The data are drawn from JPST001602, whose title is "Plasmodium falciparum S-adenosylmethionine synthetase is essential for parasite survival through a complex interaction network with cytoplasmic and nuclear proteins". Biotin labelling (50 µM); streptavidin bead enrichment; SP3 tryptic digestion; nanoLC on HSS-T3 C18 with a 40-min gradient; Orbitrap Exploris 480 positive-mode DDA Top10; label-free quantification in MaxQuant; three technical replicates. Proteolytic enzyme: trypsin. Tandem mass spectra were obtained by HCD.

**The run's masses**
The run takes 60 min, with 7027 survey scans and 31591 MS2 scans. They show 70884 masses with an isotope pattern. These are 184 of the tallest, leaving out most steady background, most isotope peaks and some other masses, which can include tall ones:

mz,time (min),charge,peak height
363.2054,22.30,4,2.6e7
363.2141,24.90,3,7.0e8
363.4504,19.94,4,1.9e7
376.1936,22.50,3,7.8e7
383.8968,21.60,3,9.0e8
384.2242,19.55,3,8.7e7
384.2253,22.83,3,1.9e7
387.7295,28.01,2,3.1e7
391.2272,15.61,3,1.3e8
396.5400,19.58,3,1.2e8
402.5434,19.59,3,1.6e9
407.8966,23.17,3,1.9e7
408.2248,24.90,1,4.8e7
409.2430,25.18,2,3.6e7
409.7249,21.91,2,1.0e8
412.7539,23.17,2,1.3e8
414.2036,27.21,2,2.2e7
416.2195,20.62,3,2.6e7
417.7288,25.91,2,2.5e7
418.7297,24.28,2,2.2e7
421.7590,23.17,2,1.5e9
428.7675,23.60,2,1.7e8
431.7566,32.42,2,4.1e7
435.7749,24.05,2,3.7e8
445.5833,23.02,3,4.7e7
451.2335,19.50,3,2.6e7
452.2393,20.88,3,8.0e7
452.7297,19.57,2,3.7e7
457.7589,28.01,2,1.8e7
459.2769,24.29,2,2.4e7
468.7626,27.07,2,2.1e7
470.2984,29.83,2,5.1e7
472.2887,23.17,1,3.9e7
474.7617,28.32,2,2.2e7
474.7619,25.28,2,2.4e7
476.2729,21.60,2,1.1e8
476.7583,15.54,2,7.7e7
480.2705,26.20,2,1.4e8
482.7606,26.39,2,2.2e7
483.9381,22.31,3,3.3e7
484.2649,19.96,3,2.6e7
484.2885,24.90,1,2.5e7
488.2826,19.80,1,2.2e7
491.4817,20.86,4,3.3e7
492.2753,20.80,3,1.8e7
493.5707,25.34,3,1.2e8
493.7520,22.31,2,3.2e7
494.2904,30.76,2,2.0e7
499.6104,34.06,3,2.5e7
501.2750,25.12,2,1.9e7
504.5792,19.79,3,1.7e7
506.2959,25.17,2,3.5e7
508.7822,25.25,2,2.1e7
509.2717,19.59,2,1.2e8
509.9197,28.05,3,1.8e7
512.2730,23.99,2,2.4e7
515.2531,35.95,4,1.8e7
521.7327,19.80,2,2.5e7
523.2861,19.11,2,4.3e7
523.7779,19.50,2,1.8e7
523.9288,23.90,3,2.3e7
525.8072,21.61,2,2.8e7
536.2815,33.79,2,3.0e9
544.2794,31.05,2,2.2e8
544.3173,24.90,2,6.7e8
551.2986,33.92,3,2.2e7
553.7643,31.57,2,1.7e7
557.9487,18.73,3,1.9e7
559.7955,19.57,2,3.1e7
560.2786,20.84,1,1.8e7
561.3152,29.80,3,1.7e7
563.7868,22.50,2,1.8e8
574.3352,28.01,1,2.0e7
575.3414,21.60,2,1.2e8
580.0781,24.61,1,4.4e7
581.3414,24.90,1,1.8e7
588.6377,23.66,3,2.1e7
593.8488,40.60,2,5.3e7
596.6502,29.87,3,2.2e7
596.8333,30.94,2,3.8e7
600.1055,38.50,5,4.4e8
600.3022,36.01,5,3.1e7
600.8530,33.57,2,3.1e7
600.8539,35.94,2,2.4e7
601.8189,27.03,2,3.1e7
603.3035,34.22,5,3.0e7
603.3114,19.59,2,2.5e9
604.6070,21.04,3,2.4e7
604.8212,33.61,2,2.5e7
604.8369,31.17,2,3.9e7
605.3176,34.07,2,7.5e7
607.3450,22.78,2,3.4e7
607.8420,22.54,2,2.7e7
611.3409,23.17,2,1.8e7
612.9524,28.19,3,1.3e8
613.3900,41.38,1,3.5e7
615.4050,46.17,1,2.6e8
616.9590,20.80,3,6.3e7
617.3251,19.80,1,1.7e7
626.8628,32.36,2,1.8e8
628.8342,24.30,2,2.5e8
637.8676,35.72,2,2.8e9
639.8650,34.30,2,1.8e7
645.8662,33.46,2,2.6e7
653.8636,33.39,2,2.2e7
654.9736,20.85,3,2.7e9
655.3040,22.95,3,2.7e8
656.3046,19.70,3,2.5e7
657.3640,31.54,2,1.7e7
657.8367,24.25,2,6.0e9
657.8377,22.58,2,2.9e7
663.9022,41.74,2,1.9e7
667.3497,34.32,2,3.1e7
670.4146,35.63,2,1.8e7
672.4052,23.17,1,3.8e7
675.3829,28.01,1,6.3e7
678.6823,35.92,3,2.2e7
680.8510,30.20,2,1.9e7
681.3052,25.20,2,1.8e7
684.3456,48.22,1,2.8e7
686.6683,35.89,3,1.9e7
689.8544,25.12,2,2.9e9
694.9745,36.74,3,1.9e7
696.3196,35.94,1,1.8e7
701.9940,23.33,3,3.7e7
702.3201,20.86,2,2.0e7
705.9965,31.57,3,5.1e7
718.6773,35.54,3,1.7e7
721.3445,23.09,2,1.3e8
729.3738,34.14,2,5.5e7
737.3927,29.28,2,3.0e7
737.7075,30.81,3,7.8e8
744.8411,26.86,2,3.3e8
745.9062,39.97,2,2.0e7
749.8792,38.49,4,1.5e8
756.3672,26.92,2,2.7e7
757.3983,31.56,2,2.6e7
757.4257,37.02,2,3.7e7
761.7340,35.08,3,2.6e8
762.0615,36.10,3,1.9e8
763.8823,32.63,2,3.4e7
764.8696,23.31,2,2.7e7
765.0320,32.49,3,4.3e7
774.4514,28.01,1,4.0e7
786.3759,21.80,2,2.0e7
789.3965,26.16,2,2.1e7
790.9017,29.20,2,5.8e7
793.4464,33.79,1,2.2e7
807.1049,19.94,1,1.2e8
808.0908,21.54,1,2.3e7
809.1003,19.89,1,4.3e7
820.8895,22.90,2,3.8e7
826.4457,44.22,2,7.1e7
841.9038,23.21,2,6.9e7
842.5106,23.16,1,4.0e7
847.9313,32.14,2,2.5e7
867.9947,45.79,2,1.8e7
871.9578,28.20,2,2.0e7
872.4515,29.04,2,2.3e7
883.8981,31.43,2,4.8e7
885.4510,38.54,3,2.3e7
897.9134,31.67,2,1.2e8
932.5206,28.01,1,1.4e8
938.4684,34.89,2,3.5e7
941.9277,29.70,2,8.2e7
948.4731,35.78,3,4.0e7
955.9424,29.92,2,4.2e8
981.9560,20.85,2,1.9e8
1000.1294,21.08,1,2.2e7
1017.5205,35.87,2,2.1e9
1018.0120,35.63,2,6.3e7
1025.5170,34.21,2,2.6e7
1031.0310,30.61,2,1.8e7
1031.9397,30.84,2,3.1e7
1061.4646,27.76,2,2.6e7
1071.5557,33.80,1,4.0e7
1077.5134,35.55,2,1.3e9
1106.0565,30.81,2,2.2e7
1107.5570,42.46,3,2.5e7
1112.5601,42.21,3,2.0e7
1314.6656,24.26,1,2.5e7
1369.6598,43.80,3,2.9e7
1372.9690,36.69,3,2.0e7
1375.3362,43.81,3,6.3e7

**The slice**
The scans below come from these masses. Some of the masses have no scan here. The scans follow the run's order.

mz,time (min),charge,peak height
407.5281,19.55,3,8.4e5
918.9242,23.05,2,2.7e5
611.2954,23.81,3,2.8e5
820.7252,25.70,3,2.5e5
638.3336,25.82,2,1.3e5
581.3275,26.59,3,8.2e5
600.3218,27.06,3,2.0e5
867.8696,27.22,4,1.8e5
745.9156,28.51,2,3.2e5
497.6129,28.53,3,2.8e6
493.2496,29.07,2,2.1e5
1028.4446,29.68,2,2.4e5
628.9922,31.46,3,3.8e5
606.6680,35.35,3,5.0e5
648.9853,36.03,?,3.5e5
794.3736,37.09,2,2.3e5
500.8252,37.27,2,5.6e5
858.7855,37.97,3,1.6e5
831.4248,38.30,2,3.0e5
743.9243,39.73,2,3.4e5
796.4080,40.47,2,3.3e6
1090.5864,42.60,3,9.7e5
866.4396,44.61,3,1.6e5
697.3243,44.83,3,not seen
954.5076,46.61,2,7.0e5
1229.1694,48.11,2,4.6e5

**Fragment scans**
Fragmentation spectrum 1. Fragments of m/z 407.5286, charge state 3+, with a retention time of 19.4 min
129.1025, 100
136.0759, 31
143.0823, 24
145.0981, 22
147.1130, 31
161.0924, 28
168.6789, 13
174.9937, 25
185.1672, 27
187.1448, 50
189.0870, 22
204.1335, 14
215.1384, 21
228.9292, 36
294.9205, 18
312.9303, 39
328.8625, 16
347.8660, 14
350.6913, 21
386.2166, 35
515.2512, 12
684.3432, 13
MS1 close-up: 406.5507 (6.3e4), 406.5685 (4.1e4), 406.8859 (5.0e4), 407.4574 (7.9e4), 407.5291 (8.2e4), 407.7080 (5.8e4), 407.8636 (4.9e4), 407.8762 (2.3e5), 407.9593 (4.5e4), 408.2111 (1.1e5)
What each peak is: -
Candidate sequences: not identified

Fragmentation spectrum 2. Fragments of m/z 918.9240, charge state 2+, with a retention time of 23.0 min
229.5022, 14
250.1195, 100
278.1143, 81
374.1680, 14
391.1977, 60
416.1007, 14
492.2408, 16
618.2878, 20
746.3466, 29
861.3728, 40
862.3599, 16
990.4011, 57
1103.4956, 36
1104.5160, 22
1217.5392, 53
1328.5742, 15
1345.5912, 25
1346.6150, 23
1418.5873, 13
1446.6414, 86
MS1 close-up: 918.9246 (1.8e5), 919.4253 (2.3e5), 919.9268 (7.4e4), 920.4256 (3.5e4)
What each peak is: 250.1195 a2; 1446.6414 y12; 278.1143 b2; 391.1977 b3; 990.4011 y8; 1217.5392 y10; 861.3728 y7; 1103.4956 y9; 746.3466 y6; 1345.5912 y11; 618.2878 y5; 492.2408 b4; 1328.5742 y11-NH3; 374.1680 b3-NH3
Candidate sequences: {"NYITQNIEDQNEAER": 0.99}

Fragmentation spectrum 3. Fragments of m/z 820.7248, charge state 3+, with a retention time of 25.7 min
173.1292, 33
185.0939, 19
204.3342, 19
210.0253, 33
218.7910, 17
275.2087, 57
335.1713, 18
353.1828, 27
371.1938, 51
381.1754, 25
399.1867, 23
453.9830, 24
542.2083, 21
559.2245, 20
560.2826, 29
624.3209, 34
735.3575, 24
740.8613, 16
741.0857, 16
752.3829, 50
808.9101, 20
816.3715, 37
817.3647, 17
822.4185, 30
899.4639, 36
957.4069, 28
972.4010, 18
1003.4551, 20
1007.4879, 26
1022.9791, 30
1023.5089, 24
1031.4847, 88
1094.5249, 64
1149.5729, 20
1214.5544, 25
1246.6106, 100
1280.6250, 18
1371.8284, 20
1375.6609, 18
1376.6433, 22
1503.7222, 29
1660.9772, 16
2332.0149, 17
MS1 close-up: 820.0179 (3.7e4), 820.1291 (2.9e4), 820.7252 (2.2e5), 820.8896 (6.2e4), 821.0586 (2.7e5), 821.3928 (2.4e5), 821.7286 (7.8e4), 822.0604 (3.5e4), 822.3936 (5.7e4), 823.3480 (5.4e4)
What each peak is: 1246.6106 y10; 1031.4847 y17^2; 275.2087 y2; 371.1938 a4; 752.3829 y6; 899.4639 y7; 1022.9791 y17-NH3^2; 1503.7222 y12; 957.4069 b9; 381.1754 b4-H2O; 1214.5544 b11; 735.3575 y6-NH3; 399.1867 b4; 808.9101 y13^2; 1149.5729 y9; 185.0939 PS internal; 1375.6609 y11
Candidate sequences: {"(-17.03)-QSTVGNC(+57.02)NIKEPSYFQYADKK": 0.90}

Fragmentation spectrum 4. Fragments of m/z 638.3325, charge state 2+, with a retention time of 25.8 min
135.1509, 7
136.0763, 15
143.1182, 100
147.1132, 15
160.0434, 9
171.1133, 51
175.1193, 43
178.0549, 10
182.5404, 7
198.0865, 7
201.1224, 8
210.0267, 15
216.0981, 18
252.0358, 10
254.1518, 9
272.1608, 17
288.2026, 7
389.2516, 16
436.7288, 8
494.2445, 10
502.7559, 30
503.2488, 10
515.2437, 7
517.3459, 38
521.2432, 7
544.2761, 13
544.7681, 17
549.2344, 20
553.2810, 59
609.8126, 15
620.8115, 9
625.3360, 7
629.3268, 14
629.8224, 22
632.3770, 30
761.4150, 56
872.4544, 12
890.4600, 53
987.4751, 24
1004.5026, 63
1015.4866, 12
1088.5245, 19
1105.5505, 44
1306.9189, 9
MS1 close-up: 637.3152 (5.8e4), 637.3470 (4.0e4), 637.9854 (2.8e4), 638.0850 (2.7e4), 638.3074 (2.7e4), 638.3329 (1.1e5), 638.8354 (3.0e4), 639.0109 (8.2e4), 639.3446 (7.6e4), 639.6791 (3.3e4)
What each peak is: 143.1182 a2; 1004.5026 y8; 553.2810 y9^2; 761.4150 y6; 890.4600 y7; 171.1133 b2; 1105.5505 y9; 175.1193 y1; 517.3459 y4; 632.3770 y5; 502.7559 y8^2; 987.4751 y8-NH3; 629.8224 precursor-NH3^2; 1088.5245 y9-NH3; 216.0981 TN internal; 544.7681 y9-NH3^2; 272.1608 b3; 389.2516 y3; 629.3268 precursor-H2O^2; 544.2761 y9-H2O^2; 872.4544 y7-H2O; 494.2445 y8-NH3^2; 254.1518 b3-H2O; 436.7288 y7-H2O^2; 288.2026 y2; 515.2437 b5; 198.0865 TN-H2O internal
Candidate sequences: {"GLTNEEDKTIR": 0.99}

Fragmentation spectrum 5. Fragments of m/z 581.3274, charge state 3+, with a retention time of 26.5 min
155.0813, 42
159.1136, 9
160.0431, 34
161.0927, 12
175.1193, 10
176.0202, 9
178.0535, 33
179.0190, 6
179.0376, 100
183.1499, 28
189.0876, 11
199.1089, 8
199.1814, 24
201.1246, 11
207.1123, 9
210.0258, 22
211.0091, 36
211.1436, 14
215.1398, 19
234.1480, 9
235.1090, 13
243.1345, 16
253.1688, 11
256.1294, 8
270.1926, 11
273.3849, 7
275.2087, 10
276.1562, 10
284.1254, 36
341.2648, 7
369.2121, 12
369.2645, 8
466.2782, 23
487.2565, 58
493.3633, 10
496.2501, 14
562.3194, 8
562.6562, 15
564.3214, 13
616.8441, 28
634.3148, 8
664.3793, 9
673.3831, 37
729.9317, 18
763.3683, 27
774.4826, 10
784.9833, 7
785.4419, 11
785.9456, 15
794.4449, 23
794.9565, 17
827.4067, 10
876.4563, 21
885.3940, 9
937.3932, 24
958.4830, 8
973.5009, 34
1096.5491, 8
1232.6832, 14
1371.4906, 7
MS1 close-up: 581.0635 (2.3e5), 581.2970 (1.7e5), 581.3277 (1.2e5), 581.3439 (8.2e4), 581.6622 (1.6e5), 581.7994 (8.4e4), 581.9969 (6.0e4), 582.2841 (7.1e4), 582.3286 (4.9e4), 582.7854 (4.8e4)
What each peak is: 155.0813 b2; 673.3831 y11^2; 284.1254 b3; 616.8441 y10^2; 794.4449 y13^2; 729.9317 y12^2; 562.6562 y14^3 isotope; 785.9456 y13-NH3^2; 1232.6832 y10; 785.4419 y13-H2O^2; 774.4826 y6; 275.2087 y2; 664.3793 y11-H2O^2; 256.1294 a3; 562.3194 y14^3
Candidate sequences: {"GPEIITEEVKEEIKK": 0.90}

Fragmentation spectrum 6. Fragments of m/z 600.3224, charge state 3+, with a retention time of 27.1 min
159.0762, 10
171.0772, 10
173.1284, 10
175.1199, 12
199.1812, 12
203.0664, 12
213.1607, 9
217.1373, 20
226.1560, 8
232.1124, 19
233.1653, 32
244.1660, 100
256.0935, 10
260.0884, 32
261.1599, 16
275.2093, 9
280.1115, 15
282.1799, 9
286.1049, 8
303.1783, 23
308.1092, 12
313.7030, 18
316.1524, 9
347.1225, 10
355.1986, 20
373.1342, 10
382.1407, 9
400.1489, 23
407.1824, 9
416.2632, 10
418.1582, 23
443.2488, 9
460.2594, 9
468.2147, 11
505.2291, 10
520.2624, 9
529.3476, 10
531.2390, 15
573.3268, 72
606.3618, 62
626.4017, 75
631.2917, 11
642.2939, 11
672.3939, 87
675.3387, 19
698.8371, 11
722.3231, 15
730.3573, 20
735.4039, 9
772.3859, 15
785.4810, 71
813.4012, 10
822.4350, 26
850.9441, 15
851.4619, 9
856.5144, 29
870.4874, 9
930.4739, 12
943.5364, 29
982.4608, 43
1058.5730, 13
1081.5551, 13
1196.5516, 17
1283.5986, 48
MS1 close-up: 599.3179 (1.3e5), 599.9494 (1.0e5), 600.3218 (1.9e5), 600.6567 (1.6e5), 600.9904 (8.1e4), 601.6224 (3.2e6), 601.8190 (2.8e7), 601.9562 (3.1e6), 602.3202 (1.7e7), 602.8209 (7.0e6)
What each peak is: 626.4017 y5; 303.1783 y2; 730.3573 b6; 313.7030 y5^2; 175.1199 y1; 930.4739 b8; 416.2632 y3; 529.3476 y4
Candidate sequences: {"VPFRDDVTNEPLIQR": 0.90}

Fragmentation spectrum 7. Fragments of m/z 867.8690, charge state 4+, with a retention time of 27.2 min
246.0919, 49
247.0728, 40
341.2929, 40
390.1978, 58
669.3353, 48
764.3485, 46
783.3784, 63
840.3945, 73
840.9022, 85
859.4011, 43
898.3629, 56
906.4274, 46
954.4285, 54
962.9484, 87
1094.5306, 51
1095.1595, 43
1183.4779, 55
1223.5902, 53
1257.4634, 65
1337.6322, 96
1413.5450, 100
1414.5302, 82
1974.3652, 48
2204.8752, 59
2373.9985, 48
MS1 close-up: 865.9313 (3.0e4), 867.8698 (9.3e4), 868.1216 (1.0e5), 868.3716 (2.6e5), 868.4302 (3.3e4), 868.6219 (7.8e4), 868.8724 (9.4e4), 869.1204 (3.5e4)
What each peak is: 1413.5450 b13; 1337.6322 y11; 962.9484 y16^2; 840.9022 y14^2 isotope; 840.3945 y14^2; 390.1978 y3; 1183.4779 b11; 954.4285 y16-NH3^2; 1223.5902 y10; 1094.5306 y9; 246.0919 MN internal; 247.0728 DM internal
Candidate sequences: {"GVSTNDHDLDEDDMNMDNINESFKENVNEK": 0.90}

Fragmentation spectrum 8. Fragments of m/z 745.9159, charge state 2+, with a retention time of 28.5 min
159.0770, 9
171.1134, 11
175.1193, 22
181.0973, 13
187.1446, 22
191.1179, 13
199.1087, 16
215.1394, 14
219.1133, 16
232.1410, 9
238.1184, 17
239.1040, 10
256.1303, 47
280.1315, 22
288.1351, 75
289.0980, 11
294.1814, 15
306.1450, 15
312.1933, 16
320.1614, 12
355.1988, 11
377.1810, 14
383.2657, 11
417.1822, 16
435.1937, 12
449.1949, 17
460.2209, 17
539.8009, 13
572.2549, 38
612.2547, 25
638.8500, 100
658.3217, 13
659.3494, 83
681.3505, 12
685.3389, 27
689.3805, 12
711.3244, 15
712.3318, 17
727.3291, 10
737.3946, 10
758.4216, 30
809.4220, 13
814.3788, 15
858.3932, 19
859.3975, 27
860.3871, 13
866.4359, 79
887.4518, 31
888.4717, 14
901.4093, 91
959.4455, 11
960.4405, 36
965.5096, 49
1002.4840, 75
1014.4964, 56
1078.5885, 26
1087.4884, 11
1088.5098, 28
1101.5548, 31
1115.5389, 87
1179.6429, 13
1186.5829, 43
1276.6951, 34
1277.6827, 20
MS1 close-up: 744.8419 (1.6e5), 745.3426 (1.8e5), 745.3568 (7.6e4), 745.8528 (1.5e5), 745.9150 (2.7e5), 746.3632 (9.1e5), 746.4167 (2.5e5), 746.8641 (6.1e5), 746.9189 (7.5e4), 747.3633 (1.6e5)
What each peak is: 638.8500 y11^2; 866.4359 y7; 288.1351 GFT-H2O internal; 965.5096 y8; 1276.6951 y11; 1078.5885 y9; 187.1446 a2; 175.1193 y1; 312.1933 b3; 294.1814 b3-H2O; 306.1450 GFT internal; 215.1394 b2; 809.4220 y6; 539.8009 y9^2; 1179.6429 y10; 689.3805 y12^2; 737.3946 precursor-NH3^2
Candidate sequences: {"LTPTLVGFTEKER": 0.99}

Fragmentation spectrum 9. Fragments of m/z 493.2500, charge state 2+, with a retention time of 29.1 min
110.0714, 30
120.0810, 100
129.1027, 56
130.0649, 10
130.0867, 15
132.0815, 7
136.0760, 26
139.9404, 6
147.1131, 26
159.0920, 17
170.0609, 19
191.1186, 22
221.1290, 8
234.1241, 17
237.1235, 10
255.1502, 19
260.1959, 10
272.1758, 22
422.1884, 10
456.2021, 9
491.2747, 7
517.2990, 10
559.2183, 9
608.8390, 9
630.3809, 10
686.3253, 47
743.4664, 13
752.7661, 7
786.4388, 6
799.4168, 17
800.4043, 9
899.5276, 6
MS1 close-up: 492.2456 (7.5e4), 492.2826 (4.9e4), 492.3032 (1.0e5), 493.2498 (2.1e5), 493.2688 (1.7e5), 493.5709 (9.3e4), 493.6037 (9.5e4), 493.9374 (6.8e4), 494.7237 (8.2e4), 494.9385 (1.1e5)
What each peak is: -
Candidate sequences: no reliable match

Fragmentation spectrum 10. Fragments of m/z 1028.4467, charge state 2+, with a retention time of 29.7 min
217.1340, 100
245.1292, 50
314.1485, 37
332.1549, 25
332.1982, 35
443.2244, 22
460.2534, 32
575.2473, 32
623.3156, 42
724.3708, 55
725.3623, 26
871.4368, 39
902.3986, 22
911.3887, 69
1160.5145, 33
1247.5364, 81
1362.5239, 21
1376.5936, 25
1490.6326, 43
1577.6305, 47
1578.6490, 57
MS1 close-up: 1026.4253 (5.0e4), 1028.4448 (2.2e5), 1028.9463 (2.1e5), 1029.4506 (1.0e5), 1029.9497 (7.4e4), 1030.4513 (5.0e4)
What each peak is: 217.1340 PF-CO internal; 1247.5364 y10; 911.3887 y15^2; 1578.6490 b13-H2O; 724.3708 y6; 245.1292 PF internal; 1577.6305 y13; 1490.6326 y12; 623.3156 y5; 871.4368 y7; 314.1485 b3-H2O; 332.1982 y3; 1160.5145 y9; 460.2534 y4; 575.2473 PFSNE internal; 1376.5936 y11; 332.1549 b3; 902.3986 y15-H2O^2; 443.2244 y4-NH3
Candidate sequences: {"FSPFSNESC(+57.02)EFTYQNAK": 0.99}

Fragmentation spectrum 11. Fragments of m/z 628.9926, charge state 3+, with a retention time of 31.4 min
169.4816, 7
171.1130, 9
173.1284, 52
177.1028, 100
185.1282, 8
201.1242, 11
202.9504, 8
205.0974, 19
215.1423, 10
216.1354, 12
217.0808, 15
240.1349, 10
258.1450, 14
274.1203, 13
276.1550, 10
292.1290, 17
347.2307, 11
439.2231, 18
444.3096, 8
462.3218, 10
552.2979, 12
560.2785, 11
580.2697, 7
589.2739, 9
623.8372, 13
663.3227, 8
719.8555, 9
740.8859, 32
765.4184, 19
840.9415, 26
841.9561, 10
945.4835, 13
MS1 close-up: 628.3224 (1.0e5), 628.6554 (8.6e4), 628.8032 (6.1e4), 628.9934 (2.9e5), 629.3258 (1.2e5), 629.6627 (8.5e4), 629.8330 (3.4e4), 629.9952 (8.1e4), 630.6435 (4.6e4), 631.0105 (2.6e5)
What each peak is: 177.1028 a2; 173.1284 SI-CO internal; 740.8859 y12^2; 840.9415 y14^2; 205.0974 b2; 765.4184 y6; 439.2231 y3; 292.1290 b3; 217.0808 TD internal; 258.1450 y2-H2O; 623.8372 y10-H2O^2; 274.1203 b3-H2O; 552.2979 y4; 201.1242 SI internal; 276.1550 y2
Candidate sequences: {"GFSITDEEKINVLYEK": 0.90}

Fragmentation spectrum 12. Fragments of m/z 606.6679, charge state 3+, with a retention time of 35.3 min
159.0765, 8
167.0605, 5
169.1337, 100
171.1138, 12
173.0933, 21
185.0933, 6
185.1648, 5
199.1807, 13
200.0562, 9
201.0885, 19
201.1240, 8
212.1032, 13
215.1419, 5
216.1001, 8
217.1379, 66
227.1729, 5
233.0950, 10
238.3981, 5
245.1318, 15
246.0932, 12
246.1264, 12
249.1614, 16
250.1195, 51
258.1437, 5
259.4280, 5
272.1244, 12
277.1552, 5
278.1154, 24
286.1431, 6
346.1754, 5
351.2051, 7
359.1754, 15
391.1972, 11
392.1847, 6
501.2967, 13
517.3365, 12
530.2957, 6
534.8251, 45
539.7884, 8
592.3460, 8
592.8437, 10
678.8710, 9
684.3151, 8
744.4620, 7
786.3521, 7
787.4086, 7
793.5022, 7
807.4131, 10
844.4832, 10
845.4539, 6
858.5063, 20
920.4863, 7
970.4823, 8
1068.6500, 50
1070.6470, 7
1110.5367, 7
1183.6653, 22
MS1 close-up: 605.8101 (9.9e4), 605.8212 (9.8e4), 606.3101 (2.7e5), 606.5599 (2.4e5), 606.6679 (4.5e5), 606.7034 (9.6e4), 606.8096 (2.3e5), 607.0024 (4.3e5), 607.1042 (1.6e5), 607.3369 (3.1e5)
What each peak is: 217.1379 a2; 1068.6500 y9; 534.8251 y9^2; 1183.6653 y10; 858.5063 y7; 359.1754 b3; 245.1318 b2; 517.3365 y4; 391.1972 NYI internal; 592.8437 y10^2 isotope; 592.3460 y10^2; 744.4620 y6; 392.1847 YID internal; 258.1437 y2-H2O
Candidate sequences: {"LMNYIDPLNNIKLEK": 0.99}

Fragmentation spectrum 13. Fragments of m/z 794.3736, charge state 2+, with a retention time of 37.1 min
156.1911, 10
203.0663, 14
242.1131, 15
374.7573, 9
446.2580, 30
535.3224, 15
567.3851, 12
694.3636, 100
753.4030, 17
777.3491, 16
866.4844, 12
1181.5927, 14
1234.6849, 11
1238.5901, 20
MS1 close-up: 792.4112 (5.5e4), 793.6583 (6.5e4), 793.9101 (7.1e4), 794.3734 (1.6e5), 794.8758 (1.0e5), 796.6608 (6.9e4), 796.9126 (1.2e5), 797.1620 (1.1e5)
What each peak is: 1238.5901 y11; 753.4030 y6; 535.3224 y4; 203.0663 b2; 1181.5927 y10; 866.4844 y7
Candidate sequences: {"SDFGGEELSMFLQK": 0.90}

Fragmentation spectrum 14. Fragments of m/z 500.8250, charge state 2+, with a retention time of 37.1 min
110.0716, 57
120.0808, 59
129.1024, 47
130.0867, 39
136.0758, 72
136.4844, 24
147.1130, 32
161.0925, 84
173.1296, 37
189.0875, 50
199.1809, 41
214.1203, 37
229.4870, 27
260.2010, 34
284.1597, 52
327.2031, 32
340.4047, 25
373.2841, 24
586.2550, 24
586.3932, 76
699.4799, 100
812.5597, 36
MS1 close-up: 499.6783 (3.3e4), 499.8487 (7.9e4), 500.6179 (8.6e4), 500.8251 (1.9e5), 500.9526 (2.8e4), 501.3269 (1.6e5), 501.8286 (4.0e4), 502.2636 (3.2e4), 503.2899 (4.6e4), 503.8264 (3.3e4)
What each peak is: 699.4799 y6; 161.0925 a2; 586.3932 y5; 284.1597 b3-H2O; 189.0875 b2; 129.1024 y1-H2O; 130.0867 y1-NH3; 214.1203 VN internal; 812.5597 y7; 260.2010 y2; 147.1130 y1; 327.2031 IVN internal; 373.2841 y3
Candidate sequences: {"TSLIVNLLK": 0.90, "TSLLVNLIK": 0.10}

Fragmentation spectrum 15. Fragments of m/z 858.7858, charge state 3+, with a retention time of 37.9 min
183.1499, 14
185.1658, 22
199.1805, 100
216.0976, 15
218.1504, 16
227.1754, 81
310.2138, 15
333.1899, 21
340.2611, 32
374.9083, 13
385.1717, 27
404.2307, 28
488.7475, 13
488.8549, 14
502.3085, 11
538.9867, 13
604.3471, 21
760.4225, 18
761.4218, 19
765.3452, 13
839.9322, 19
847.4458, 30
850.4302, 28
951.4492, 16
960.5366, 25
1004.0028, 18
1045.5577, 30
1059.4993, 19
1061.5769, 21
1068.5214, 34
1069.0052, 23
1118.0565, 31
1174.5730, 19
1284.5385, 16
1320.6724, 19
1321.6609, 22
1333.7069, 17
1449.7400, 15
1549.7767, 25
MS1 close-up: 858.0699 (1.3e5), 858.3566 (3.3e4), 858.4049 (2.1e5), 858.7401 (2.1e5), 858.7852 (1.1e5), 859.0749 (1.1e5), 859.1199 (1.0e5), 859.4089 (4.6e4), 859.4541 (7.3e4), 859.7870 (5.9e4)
What each peak is: 199.1805 a2; 227.1754 b2; 1068.5214 y18^2; 340.2611 b3; 1118.0565 y19^2; 960.5366 y8; 1061.5769 y9; 1320.6724 y11; 1059.4993 y18-H2O^2; 1174.5730 y20^2; 760.4225 y6; 1004.0028 y17^2; 1449.7400 y12
Candidate sequences: {"ILLVENDTLNEC(+57.02)VTSIIEKNEK": 0.90}

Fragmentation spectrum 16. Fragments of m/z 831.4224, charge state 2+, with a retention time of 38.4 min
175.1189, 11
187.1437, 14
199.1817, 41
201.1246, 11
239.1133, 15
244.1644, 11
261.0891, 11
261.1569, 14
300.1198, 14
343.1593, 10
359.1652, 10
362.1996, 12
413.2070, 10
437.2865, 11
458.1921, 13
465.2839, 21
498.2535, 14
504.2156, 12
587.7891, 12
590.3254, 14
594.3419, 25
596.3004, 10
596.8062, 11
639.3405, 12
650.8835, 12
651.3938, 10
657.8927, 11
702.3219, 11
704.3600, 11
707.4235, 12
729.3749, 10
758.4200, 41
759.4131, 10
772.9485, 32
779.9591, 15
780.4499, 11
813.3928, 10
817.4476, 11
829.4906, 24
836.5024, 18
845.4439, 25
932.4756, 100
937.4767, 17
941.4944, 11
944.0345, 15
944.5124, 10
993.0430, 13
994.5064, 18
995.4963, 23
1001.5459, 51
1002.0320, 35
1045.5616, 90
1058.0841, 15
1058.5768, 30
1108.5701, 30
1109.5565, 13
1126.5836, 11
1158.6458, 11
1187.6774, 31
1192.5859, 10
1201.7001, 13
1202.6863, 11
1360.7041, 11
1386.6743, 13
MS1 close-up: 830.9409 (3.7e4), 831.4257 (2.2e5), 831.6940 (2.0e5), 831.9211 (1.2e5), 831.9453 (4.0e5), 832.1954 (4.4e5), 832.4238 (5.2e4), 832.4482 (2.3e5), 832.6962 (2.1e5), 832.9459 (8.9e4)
What each peak is: 932.4756 y8; 1045.5616 y9; 261.1569 y2; 300.1198 PSD internal; 590.3254 y5; 458.1921 DIND internal; 504.2156 b5; 362.1996 y3; 1158.6458 y10; 1360.7041 y12; 817.4476 y7; 704.3600 y6; 413.2070 PSDL internal; 729.3749 y13^2
Candidate sequences: {"FGPSDLIDINDLTNK": 0.99}

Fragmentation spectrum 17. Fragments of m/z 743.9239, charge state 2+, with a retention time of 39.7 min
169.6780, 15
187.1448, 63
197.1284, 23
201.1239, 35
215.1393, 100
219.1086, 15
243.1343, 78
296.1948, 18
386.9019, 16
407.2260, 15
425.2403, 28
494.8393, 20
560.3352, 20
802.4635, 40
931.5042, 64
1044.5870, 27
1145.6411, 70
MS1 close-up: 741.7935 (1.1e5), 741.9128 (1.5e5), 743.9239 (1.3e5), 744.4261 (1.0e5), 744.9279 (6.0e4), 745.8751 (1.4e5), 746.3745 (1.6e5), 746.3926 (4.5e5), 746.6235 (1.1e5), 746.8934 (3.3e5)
What each peak is: 215.1393 a2; 243.1343 b2; 1145.6411 y10; 931.5042 y8; 802.4635 y7; 201.1239 VT internal; 425.2403 b4-H2O; 1044.5870 y9; 560.3352 y5
Candidate sequences: {"ELVTIEELNSVLK": 0.99}

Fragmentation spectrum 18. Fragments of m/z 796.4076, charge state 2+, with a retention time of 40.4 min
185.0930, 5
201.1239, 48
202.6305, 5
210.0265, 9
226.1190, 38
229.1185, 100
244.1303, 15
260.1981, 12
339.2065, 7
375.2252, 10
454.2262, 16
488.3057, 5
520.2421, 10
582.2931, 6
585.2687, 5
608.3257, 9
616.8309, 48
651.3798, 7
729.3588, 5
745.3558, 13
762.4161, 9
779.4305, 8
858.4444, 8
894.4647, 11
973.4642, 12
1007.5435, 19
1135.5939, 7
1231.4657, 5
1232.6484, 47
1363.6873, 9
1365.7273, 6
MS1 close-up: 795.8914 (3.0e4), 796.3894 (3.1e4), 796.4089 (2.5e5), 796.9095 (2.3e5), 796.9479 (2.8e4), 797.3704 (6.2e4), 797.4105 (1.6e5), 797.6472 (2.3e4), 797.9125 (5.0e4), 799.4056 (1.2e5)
What each peak is: 229.1185 b2; 201.1239 a2; 616.8309 y10^2; 1232.6484 y10; 226.1190 PQ internal; 1007.5435 y8; 244.1303 DK internal; 745.3558 PQLDQY internal; 260.1981 y2; 894.4647 y7; 520.2421 LDQY internal; 375.2252 y3; 608.3257 y10-NH3^2; 762.4161 y6-NH3; 1363.6873 y11; 779.4305 y6; 651.3798 y5; 1135.5939 y9; 582.2931 PQLDQ internal; 488.3057 y4; 585.2687 b5
Candidate sequences: {"VEMPQLDQYLDKL": 0.99}

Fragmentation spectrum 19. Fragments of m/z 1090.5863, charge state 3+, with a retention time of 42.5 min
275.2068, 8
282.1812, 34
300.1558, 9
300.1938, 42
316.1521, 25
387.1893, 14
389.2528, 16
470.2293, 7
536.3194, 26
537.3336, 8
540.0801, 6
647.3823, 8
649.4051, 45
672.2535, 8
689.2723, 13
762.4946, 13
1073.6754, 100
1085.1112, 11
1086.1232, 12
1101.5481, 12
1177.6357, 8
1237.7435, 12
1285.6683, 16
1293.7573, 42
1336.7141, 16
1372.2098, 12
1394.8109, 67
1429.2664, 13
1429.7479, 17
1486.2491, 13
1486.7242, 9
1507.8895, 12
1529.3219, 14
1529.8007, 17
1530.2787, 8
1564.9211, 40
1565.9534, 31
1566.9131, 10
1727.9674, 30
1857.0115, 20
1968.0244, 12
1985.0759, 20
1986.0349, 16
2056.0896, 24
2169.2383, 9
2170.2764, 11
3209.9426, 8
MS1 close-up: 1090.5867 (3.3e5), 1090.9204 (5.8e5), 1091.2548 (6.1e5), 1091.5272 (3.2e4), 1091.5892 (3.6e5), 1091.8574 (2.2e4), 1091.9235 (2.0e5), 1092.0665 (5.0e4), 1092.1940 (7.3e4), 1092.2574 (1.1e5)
What each peak is: 1073.6754 y9; 1394.8109 y12; 649.4051 y5; 300.1938 b3; 1293.7573 y11; 1564.9211 y14; 282.1812 b3-H2O; 1727.9674 y15; 536.3194 y4; 316.1521 SID internal; 2056.0896 y18; 1857.0115 y16; 1985.0759 y17; 1285.6683 b13; 389.2528 y3; 387.1893 SIDA internal; 1529.3219 y28^2; 762.4946 y6; 1101.5481 b11; 1507.8895 y13; 1968.0244 y17-NH3; 1085.1112 y19^2; 2169.2383 y19; 300.1558 IDA internal; 537.3336 y9^2; 275.2068 y2; 1177.6357 y21^2; 647.3823 y11^2
Candidate sequences: {"LVSIDATSENALAQEYGITGYPTLILFNKK": 0.99}

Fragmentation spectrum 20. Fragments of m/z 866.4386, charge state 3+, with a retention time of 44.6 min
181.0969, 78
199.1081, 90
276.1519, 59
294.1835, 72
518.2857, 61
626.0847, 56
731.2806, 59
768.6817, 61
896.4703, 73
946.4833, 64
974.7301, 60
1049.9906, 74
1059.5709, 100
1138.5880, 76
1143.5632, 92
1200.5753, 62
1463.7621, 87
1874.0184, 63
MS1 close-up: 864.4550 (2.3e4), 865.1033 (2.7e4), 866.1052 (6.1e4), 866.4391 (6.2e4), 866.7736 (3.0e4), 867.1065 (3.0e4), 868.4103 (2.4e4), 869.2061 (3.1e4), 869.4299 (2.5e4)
What each peak is: 1059.5709 y9; 199.1081 b2; 1463.7621 y12; 181.0969 b2-H2O; 1049.9906 y17^2; 294.1835 b3-H2O; 946.4833 y8; 518.2857 y4; 276.1519 y2
Candidate sequences: {"PTISVYEDDLFEKLGEEIIEEK isolated at M+1": 0.90}

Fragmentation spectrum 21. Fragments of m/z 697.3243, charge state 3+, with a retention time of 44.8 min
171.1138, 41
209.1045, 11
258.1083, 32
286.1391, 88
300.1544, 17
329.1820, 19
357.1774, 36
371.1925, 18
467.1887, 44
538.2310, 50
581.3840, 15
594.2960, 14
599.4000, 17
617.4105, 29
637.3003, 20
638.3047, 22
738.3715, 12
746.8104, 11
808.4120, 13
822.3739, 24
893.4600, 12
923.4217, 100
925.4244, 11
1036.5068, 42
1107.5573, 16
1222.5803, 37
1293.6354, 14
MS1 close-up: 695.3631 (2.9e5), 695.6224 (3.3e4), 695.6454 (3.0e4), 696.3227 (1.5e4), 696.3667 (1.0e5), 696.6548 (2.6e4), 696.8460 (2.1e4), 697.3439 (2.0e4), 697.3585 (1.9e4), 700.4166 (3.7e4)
What each peak is: -
Candidate sequences: not identified

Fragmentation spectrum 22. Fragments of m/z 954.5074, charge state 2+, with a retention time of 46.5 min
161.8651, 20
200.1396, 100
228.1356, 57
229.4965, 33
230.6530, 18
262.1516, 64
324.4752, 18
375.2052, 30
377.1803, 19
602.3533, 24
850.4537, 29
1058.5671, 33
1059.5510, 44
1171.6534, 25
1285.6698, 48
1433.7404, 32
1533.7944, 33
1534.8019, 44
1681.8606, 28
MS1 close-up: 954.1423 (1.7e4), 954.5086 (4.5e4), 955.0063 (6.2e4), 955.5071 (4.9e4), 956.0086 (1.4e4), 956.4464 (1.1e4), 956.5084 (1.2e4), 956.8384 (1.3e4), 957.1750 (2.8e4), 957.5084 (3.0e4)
What each peak is: 200.1396 a2; 262.1516 y2; 228.1356 b2; 1285.6698 y11; 1534.8019 y13 isotope; 1059.5510 b9-H2O; 1058.5671 y9; 1533.7944 y13; 375.2052 b3; 850.4537 b7; 1171.6534 y10; 602.3533 y5
Candidate sequences: {"NIFTFNLNLNDILNSR": 0.45, "NIFTFNLNLNDIINSR": 0.45}

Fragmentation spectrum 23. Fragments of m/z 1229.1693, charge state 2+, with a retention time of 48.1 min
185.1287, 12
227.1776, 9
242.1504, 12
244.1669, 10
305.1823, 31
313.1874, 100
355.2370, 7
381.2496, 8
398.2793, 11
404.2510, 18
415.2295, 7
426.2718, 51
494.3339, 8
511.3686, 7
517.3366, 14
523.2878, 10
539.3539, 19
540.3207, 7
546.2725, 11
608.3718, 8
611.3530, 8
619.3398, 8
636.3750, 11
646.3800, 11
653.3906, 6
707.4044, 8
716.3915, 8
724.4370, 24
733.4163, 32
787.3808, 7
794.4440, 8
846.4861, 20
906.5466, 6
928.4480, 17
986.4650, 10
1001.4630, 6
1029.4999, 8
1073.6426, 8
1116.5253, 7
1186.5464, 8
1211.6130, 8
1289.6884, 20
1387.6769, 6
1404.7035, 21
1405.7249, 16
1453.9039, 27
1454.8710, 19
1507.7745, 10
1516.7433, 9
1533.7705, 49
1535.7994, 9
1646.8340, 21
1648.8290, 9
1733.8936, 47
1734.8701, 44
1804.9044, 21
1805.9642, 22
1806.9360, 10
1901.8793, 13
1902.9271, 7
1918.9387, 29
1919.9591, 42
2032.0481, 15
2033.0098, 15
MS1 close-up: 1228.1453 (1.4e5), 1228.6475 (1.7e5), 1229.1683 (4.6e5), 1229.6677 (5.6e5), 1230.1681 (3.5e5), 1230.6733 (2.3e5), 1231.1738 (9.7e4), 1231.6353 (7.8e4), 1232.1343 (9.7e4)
What each peak is: 313.1874 b3; 426.2718 b4; 1533.7705 y14; 1733.8936 y16; 733.4163 y7; 305.1823 y3; 1918.9387 y18; 724.4370 b7; 1646.8340 y15; 1804.9044 y17; 1404.7035 y13; 1289.6884 y12; 846.4861 y8; 539.3539 b5; 404.2510 y4; 2032.0481 y19; 517.3366 y5; 242.1504 QL internal; 185.1287 b2; 398.2793 a4; 636.3750 b6-NH3; 646.3800 y6; 227.1776 LL internal; 1516.7433 y14-NH3; 707.4044 b7-NH3; 716.3915 y7-NH3; 794.4440 b8-NH3; 355.2370 QLL internal; 906.5466 b9-H2O; 1387.6769 y13-NH3; 653.3906 b6
Candidate sequences: {"LAQLLNASIEDSENLLSELVSAK": 0.90}

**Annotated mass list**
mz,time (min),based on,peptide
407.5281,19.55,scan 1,unknown
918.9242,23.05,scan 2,NYITQNIEDQNEAER
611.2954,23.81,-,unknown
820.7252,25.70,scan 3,(-17.03)-QSTVGNC(+57.02)NIKEPSYFQYADKK
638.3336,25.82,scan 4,GLTNEEDKTIR
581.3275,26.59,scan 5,GPEIITEEVKEEIKK
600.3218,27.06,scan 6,VPFRDDVTNEPLIQR
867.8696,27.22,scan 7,GVSTNDHDLDEDDMNMDNINESFKENVNEK
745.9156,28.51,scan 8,LTPTLVGFTEKER
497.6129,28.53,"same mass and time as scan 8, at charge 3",LTPTLVGFTEKER
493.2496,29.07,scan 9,unknown
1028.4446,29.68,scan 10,FSPFSNESC(+57.02)EFTYQNAK
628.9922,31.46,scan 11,GFSITDEEKINVLYEK
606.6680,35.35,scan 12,LMNYIDPLNNIKLEK
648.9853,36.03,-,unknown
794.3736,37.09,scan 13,SDFGGEELSMFLQK
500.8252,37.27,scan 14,TSLIVNLLK
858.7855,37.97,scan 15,ILLVENDTLNEC(+57.02)VTSIIEKNEK
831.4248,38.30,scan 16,FGPSDLIDINDLTNK
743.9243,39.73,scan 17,ELVTIEELNSVLK
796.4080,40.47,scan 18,VEMPQLDQYLDKL
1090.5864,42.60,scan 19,LVSIDATSENALAQEYGITGYPTLILFNKK
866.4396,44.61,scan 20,PTISVYEDDLFEKLGEEIIEEK isolated at M+1
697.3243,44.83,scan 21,unknown
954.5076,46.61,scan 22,NIFTFNLNLNDILNSR (I or L uncertain)
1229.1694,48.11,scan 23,LAQLLNASIEDSENLLSELVSAK